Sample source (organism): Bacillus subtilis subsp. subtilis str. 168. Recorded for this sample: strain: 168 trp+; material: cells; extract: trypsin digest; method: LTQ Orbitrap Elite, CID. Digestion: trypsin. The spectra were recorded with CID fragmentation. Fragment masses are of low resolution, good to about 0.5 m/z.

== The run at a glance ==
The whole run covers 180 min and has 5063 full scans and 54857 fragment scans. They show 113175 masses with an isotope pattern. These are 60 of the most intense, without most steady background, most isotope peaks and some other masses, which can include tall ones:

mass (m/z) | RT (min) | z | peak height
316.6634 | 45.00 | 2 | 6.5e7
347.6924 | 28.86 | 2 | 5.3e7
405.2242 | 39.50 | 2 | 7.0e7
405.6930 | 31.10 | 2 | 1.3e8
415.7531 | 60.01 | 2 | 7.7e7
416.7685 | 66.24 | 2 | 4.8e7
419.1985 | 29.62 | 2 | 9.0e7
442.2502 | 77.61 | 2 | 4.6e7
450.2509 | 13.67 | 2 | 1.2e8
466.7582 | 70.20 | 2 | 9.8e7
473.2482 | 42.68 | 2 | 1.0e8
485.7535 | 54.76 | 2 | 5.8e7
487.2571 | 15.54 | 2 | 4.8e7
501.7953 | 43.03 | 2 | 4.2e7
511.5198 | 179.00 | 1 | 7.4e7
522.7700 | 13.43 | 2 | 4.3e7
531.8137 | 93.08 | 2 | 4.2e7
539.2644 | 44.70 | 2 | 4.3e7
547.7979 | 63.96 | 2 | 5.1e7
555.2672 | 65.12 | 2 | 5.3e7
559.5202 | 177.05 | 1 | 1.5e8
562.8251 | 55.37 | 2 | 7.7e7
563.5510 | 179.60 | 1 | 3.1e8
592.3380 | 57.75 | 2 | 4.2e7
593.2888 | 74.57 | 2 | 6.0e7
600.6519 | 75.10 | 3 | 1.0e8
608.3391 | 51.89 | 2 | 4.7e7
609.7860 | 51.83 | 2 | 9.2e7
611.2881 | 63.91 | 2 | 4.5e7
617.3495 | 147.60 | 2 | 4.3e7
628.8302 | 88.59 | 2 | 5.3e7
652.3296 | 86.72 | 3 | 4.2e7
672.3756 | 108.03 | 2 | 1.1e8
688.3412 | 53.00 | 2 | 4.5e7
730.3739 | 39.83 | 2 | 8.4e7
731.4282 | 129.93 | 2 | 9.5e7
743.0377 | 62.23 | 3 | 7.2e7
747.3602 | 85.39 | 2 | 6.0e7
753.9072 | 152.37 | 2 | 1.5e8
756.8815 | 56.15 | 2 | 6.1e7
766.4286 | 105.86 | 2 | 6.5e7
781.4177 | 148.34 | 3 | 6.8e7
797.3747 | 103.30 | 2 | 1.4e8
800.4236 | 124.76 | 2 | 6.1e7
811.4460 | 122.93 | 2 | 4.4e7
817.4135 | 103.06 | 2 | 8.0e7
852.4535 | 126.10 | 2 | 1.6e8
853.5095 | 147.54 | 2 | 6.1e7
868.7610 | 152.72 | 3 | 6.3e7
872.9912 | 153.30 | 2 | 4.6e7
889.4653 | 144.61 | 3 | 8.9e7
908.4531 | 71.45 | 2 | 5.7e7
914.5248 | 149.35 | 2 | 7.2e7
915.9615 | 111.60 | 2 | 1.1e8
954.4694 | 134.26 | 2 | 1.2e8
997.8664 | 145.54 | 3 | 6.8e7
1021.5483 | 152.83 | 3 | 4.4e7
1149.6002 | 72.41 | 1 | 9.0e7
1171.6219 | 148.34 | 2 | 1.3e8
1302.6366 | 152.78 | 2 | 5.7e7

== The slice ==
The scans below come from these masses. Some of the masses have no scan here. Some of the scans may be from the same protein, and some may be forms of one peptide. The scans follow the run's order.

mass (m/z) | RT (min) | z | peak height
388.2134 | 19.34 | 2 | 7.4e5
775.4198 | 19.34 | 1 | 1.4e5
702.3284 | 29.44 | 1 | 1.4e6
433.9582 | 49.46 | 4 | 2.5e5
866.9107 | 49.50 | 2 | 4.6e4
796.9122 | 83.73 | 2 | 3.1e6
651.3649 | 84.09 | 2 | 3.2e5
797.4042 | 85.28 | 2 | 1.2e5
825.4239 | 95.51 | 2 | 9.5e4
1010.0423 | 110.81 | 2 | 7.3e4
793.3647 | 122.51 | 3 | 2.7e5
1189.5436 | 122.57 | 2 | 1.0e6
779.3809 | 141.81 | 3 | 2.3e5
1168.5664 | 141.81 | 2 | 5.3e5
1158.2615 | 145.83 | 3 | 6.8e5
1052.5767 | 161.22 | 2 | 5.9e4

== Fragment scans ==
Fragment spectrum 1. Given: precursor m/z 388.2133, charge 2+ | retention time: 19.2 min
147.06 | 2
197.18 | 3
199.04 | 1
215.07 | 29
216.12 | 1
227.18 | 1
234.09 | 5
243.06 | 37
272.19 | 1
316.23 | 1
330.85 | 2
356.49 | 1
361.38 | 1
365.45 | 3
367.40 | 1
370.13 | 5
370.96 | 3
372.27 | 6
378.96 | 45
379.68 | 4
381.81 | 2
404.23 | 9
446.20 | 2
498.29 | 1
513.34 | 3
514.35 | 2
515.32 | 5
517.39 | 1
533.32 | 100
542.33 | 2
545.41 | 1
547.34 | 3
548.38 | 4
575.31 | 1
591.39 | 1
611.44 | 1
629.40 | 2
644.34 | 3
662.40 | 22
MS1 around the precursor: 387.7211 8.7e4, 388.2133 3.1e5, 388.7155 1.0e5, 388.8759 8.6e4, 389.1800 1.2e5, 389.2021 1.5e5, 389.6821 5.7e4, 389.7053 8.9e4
Potential peptides:
#1 LEEGISK 98%
Source protein: Glutamate-1-semialdehyde 2,1-aminomutase (hemL, P30949)
Assigned peaks: 215.07: a2; 234.09: y2; 243.06: b2; 372.27: b3; 378.96: p-H2O^2; 404.23: y4; 515.32: y5-H2O; 533.32: y5; 644.34: y6-H2O; 662.40: y6

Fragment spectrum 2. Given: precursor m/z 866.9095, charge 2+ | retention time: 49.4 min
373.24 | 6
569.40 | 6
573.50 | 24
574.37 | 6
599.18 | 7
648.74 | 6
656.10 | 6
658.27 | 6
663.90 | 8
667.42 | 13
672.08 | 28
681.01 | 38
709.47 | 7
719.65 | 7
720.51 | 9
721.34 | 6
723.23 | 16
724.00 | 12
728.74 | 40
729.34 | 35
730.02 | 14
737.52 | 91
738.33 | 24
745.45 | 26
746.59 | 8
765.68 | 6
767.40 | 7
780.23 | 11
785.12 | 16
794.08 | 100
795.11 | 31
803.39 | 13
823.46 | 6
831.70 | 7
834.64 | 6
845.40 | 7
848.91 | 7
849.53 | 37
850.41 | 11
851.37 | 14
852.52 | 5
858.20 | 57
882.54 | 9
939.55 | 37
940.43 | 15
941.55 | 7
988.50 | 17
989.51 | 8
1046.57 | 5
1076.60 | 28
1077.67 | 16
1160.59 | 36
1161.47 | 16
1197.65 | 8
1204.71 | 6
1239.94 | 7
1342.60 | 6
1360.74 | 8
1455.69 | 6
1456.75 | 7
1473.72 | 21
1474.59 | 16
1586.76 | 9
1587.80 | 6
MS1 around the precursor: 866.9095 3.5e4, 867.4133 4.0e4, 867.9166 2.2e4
Potential peptides:
#1 FEGC[Carbamidomethyl]YHGHGDSLLIK 99%
Source protein: Glutamate-1-semialdehyde 2,1-aminomutase (hemL, P30949)
Assigned peaks: 573.50: y5; 574.37: y5 iso1; 681.01: b12^2; 728.74: y13^2; 737.52: b13^2; 745.45: y7; 746.59: y7 iso1; 823.46: a7; 851.37: b7; 852.52: b7 iso1; 858.20: p-H2O^2; 882.54: y8; 939.55: y9; 940.43: y9 iso1; 988.50: b8; 989.51: b8 iso1; 1076.60: y10; 1077.67: y10 iso1; 1160.59: b10; 1161.47: b10 iso1; 1342.60: b12-H2O; 1360.74: b12; 1455.69: b13-H2O; 1456.75: y13; 1473.72: b13; 1474.59: b13 iso1; 1586.76: b14; 1587.80: b14 iso1

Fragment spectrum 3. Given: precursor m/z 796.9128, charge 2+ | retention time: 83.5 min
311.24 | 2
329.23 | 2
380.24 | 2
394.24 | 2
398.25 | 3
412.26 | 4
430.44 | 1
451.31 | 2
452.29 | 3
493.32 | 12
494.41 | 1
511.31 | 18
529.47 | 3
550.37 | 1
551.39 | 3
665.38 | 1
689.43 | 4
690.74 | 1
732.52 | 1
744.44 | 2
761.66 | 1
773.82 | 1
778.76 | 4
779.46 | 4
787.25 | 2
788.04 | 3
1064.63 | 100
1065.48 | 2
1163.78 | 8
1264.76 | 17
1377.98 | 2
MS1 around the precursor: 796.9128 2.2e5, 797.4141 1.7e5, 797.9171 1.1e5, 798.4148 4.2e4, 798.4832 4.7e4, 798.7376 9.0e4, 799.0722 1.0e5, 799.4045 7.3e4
Potential peptides:
#1 NTITVPYNDLESVK 90%
Source protein: Glutamate-1-semialdehyde 2,1-aminomutase (hemL, P30949)
Assigned peaks: 311.24: b3-H2O; 329.23: b3; 412.26: b4-H2O; 511.31: b5-H2O; 529.47: b5; 689.43: y12^2; 788.04: p-H2O^2; 1064.63: y9; 1065.48: y9 iso1; 1163.78: y10; 1264.76: y11

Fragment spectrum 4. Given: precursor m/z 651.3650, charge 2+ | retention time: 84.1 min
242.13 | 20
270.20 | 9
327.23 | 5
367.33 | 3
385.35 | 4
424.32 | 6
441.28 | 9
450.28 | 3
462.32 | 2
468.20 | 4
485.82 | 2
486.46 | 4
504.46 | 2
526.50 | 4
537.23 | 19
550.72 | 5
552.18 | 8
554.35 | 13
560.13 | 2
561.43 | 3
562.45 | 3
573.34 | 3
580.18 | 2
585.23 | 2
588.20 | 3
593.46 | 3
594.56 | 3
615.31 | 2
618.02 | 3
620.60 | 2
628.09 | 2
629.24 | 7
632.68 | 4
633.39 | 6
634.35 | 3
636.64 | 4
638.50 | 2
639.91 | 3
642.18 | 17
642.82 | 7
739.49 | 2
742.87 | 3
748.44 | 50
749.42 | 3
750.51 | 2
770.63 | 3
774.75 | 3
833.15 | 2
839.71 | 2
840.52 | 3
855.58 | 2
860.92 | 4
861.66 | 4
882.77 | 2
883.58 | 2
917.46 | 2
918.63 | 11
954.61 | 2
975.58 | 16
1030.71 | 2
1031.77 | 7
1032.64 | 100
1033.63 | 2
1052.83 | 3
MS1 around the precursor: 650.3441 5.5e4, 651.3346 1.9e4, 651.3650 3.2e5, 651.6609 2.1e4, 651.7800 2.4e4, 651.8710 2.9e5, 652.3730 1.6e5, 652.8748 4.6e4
Potential peptides:
#1 [Carbamidomethyl]-VIGGGLPVGAYGGK 85%
Source protein: Glutamate-1-semialdehyde 2,1-aminomutase (hemL, P30949)
Assigned peaks: 242.13: a2; 270.20: b2; 327.23: b3; 424.32: y4; 441.28: b5; 552.18: y6; 554.35: b6; 642.18: p-H2O^2; 748.44: y8; 749.42: y8 iso1; 750.51: b8; 918.63: y10; 975.58: y11; 1032.64: y12; 1033.63: y12 iso1

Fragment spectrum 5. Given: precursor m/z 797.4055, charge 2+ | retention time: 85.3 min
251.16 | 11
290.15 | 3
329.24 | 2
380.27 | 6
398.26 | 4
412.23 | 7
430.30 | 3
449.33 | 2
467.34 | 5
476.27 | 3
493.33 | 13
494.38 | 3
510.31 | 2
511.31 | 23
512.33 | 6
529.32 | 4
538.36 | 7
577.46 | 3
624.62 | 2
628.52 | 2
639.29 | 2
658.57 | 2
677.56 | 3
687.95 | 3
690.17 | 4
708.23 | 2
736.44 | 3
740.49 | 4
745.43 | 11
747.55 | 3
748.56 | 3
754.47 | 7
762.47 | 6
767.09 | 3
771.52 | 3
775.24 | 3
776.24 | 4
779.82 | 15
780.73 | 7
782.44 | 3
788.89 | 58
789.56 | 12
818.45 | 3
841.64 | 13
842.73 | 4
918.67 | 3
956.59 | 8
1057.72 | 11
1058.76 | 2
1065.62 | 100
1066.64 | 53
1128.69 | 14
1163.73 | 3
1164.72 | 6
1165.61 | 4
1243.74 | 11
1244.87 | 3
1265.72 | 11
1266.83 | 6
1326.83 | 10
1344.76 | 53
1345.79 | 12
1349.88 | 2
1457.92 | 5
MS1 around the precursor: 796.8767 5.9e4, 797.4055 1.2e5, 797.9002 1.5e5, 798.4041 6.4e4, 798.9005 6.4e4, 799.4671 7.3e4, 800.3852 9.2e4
Potential peptides:
#1 NTITVPYN[Deamidated]DLESVK 75%
Source protein: Glutamate-1-semialdehyde 2,1-aminomutase (hemL, P30949), if the peptide is right
Assigned peaks: 329.24: b3; 412.23: b4-H2O; 430.30: b4; 511.31: b5-H2O; 529.32: b5; 740.49: y13^2; 771.52: b7-H2O; 788.89: p-H2O^2; 789.56: b7; 1065.62: y9; 1066.64: y9 iso1; 1164.72: y10; 1165.61: y10 iso1; 1243.74: b11-H2O; 1244.87: b11-H2O iso1; 1265.72: y11; 1266.83: y11 iso1

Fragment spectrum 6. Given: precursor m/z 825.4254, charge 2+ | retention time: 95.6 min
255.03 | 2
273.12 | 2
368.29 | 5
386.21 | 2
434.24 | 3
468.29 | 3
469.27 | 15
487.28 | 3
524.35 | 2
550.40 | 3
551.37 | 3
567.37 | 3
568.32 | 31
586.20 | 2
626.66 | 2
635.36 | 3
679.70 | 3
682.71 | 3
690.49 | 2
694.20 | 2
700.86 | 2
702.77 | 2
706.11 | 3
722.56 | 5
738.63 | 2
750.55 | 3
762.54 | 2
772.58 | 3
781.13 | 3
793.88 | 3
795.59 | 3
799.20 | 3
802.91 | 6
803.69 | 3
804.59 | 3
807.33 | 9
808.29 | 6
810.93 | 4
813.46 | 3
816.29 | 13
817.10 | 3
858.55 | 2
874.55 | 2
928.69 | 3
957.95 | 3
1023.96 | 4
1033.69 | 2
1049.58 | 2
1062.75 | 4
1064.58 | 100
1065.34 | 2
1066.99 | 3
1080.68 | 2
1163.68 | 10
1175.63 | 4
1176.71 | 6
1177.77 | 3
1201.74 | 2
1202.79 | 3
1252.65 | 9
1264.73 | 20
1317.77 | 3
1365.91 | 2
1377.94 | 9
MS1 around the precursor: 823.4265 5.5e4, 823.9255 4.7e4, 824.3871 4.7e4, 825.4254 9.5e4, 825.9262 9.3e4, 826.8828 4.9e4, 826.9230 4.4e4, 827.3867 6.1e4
Relative to scan 3, the neutral mass is about 57.03 Da heavier. Shared peaks include scan 3's y9, y10 and y11. Moved by the same mass: scan 3's b3 to 386.21.
Potential peptides:
#1 [Carbamidomethyl]-NTITVPYNDLESVK 70%
Source protein: Glutamate-1-semialdehyde 2,1-aminomutase (hemL, P30949), if the peptide is right
Assigned peaks: 273.12: b2; 368.29: b3-H2O; 386.21: b3; 469.27: b4-H2O; 487.28: b4; 568.32: b5-H2O; 690.49: y6; 804.59: y7; 816.29: p-H2O^2; 1064.58: y9; 1163.68: y10; 1264.73: y11; 1317.77: b11; 1377.94: y12

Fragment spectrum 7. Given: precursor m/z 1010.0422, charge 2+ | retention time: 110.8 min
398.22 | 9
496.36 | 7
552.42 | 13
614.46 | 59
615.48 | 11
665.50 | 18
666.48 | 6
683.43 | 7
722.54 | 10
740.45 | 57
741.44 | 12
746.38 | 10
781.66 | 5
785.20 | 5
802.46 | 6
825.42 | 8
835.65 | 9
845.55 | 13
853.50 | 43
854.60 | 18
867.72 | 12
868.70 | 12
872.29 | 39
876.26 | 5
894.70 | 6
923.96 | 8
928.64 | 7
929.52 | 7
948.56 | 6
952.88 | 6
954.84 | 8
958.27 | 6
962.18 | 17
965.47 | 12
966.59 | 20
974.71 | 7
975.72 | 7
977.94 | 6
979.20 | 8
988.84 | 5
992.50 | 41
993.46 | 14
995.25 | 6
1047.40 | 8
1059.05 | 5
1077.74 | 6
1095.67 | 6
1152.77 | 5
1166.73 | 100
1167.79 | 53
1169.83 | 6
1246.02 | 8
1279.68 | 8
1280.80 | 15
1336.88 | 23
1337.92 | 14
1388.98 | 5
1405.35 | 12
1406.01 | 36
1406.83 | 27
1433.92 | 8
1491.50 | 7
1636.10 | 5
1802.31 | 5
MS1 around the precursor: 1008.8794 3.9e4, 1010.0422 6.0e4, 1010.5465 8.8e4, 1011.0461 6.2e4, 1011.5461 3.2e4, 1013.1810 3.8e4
Potential peptides:
#1 [Delta:H(2)C(2)]-AGSGVATLGLPDSPGVPEGIAK 40%
Source protein: Glutamate-1-semialdehyde 2,1-aminomutase (hemL, P30949), if the peptide is right
Assigned peaks: 398.22: b5; 552.42: b7-H2O; 614.46: y6; 615.48: y6 iso1; 665.50: b8-H2O; 666.48: b8-H2O iso1; 683.43: b8; 722.54: b9-H2O; 740.45: b9; 741.44: b9 iso1; 825.42: a10; 835.65: b10-H2O; 853.50: b10; 854.60: b10 iso1; 867.72: y9; 954.84: y10; 1152.77: b13; 1166.73: y12; 1167.79: y12 iso1; 1279.68: y13; 1336.88: y14; 1337.92: y14 iso1; 1406.01: b16; 1406.83: b16 iso1

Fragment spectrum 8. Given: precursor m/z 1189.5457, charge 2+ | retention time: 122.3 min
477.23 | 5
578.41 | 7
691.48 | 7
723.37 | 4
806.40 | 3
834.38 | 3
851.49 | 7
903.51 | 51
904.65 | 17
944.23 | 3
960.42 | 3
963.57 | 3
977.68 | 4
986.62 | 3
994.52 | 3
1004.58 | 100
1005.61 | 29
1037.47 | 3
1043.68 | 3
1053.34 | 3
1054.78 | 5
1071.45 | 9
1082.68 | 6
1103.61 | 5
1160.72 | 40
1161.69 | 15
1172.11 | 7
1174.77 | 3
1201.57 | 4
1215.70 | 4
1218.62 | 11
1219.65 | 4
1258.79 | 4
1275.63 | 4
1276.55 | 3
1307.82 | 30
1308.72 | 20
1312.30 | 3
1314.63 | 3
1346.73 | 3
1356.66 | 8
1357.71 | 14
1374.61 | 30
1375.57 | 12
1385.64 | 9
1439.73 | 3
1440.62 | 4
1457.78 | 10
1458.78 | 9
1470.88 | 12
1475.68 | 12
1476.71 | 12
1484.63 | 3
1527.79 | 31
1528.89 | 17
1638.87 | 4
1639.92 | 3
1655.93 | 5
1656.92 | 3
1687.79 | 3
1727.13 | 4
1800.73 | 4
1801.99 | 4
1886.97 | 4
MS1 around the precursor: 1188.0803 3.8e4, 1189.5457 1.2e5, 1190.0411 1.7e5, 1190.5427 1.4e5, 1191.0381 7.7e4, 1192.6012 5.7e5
Potential peptides:
#1 VDYNC[Carbamidomethyl]AQGYFGVTPDLTC[Carbamidomethyl]LGK 99%
Source protein: Glutamate-1-semialdehyde 2,1-aminomutase (hemL, P30949)
Assigned peaks: 477.23: y4; 578.41: y5; 691.48: y6; 723.37: b6; 806.40: y7; 834.38: b7-NH3; 851.49: b7; 903.51: y8; 904.65: y8 iso1; 944.23: y17^2; 986.62: y9-H2O; 1004.58: y9; 1005.61: y9 iso1; 1053.34: b9-H2O; 1071.45: b9; 1082.68: y19^2; 1103.61: y10; 1160.72: y11; 1161.69: y11 iso1; 1201.57: b10-NH3; 1218.62: b10; 1219.65: b10 iso1; 1275.63: b11; 1276.55: b11 iso1; 1307.82: y12; 1308.72: y12 iso1; 1346.73: a12; 1356.66: b12-H2O; 1357.71: b12-NH3; 1374.61: b12; 1375.57: b12 iso1; 1457.78: b13-H2O; 1458.78: b13-H2O iso1; 1470.88: y13; 1475.68: b13; 1476.71: b13 iso1; 1527.79: y14; 1528.89: y14 iso1; 1638.87: y15-NH3; 1639.92: y15-NH3 iso1; 1655.93: y15; 1656.92: y15 iso1; 1687.79: b15; 1800.73: b16; 1886.97: y17

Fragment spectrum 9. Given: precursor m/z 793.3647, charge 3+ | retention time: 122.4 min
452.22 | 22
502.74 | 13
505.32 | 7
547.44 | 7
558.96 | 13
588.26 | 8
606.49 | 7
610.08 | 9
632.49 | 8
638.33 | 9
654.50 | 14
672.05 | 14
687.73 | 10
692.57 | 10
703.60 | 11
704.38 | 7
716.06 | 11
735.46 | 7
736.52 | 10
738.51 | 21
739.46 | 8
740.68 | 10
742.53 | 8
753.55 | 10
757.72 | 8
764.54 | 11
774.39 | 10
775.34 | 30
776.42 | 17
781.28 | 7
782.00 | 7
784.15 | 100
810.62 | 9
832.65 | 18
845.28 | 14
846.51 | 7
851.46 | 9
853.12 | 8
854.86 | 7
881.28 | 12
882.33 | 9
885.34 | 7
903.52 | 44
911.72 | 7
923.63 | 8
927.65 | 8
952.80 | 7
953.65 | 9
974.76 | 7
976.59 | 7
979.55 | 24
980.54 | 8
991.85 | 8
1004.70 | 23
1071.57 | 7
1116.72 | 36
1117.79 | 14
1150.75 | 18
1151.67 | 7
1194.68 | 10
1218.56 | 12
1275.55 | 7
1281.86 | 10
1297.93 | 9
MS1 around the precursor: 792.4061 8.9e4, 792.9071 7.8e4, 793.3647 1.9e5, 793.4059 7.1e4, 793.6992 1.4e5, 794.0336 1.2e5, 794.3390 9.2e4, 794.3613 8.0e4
Same neutral mass as scan 8, at another charge and at about the same time. Shared peaks include scan 8's b7, b9, b10, b11, y8 and y9.
Potential peptides:
#1 VDYNC[Carbamidomethyl]AQGYFGVTPDLTC[Carbamidomethyl]LGK 90%
Source protein: Glutamate-1-semialdehyde 2,1-aminomutase (hemL, P30949)
Assigned peaks: 610.08: b10^2; 638.33: b11^2; 654.50: y12^2; 687.73: b12^2; 738.51: b13^2; 764.54: y14^2; 851.46: b7; 903.52: y8; 1004.70: y9; 1071.57: b9; 1116.72: b20^2; 1218.56: b10; 1275.55: b11

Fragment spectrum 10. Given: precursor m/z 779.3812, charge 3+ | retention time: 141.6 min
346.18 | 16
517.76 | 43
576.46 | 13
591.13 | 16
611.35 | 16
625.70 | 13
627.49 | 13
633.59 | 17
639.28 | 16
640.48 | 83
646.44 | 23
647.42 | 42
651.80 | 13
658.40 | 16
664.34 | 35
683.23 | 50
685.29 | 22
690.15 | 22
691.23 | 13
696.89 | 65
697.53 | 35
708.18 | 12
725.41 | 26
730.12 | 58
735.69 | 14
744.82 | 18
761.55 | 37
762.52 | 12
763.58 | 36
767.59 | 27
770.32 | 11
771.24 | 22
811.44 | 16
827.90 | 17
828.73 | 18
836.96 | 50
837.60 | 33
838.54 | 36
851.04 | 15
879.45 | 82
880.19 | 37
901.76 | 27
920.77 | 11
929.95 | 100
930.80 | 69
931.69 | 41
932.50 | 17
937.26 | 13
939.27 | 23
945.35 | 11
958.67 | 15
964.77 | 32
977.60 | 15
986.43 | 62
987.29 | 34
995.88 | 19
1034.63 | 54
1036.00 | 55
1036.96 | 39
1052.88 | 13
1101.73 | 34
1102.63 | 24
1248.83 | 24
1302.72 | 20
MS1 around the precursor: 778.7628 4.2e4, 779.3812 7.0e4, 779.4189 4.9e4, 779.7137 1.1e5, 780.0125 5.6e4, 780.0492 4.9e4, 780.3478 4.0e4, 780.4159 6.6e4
Potential peptides:
#1 AGSMIGFFFTNEPVINYETAK 99%
Source protein: Glutamate-1-semialdehyde 2,1-aminomutase (hemL, P30949)
Assigned peaks: 611.35: y5; 639.28: y11^2; 646.44: b7-H2O; 651.80: b12^2; 664.34: b7; 690.15: y12^2; 725.41: y6; 763.58: y13^2; 811.44: b8; 836.96: y14^2; 838.54: y7; 939.27: y16^2; 945.35: b17^2; 958.67: b9; 995.88: y17^2; 1034.63: y9; 1302.72: b12

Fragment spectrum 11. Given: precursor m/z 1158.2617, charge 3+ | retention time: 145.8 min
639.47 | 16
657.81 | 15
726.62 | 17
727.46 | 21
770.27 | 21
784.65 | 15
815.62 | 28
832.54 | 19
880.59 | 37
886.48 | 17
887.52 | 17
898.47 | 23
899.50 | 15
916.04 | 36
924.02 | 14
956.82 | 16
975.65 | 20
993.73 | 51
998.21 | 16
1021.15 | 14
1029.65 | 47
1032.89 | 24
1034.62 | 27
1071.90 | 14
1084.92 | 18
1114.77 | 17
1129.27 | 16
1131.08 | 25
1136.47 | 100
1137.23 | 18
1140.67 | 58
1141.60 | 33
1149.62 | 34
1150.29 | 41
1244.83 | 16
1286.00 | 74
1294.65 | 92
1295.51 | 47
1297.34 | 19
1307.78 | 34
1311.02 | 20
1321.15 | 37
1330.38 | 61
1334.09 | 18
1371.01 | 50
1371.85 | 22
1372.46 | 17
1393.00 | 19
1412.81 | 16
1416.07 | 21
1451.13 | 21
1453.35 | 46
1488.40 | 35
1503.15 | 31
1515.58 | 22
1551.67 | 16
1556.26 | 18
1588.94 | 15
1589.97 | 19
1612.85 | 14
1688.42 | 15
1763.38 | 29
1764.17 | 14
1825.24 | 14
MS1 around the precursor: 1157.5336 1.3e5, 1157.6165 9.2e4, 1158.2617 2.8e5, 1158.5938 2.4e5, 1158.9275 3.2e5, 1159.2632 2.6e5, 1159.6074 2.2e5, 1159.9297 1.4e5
Potential peptides:
#1 AEIMEQIAPSGPIYQAGTLSGNPLAMTAGLETLK 60%
Source protein: Glutamate-1-semialdehyde 2,1-aminomutase (hemL, P30949), if the peptide is right
Assigned peaks: 815.62: b7 or y8-NH3; 832.54: y8; 886.48: b8; 887.52: y18^2; 1029.65: b20^2; 1034.62: y10; 1244.83: y12; 1294.65: y26^2; 1321.15: b26^2 or y27-H2O^2; 1416.07: y14; 1503.15: y15

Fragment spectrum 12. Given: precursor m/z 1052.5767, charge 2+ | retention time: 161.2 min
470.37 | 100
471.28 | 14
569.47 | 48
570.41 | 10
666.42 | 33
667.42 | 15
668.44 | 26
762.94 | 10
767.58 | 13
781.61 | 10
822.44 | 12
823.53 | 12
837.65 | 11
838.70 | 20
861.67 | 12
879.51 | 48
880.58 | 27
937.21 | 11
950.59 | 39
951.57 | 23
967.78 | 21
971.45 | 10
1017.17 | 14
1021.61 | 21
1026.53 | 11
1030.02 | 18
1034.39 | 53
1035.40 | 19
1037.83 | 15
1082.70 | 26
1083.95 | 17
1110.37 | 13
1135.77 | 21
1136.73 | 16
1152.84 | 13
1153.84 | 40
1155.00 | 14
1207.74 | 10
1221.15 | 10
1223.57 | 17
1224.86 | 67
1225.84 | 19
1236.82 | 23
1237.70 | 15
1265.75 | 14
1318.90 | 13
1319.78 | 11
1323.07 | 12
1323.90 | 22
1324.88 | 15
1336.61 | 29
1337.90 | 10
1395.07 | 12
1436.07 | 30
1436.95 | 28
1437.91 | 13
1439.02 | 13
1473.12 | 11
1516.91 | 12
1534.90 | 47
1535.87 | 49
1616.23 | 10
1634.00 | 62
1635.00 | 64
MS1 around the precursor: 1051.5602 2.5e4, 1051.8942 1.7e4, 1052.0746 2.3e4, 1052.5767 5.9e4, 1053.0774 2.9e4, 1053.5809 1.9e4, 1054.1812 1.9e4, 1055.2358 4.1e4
Potential peptides: not identified

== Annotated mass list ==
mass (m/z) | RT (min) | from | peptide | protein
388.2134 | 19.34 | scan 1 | LEEGISK | hemL
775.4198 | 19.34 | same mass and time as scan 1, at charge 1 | LEEGISK | hemL
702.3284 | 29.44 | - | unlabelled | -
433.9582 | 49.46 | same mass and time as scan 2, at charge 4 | FEGC[Carbamidomethyl]YHGHGDSLLIK | hemL
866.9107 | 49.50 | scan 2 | FEGC[Carbamidomethyl]YHGHGDSLLIK | hemL
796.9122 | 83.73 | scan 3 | NTITVPYNDLESVK | hemL
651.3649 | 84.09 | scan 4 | [Carbamidomethyl]-VIGGGLPVGAYGGK | hemL
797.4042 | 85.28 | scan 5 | NTITVPYN[Deamidated]DLESVK (uncertain) | hemL, if the peptide is right
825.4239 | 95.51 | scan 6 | [Carbamidomethyl]-NTITVPYNDLESVK (uncertain) | hemL, if the peptide is right
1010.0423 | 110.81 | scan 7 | [Delta:H(2)C(2)]-AGSGVATLGLPDSPGVPEGIAK (only a guess) | hemL, if the peptide is right
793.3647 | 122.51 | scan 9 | VDYNC[Carbamidomethyl]AQGYFGVTPDLTC[Carbamidomethyl]LGK | hemL
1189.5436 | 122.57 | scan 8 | VDYNC[Carbamidomethyl]AQGYFGVTPDLTC[Carbamidomethyl]LGK | hemL
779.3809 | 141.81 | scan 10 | AGSMIGFFFTNEPVINYETAK | hemL
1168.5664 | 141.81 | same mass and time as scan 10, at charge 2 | AGSMIGFFFTNEPVINYETAK | hemL
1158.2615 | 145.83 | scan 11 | AEIMEQIAPSGPIYQAGTLSGNPLAMTAGLETLK (uncertain) | hemL, if the peptide is right
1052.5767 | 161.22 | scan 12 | unlabelled | -

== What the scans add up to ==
- Scans 1, 2, 3, 4, 8, 9 and 10: 6 peptides of Glutamate-1-semialdehyde 2,1-aminomutase (hemL, P30949). These scans cover residues 141-155, 178-191, 248-282, 333-339 and 353-373 of its 430 residues. Scans 5, 6, 7 and 11 may belong here too.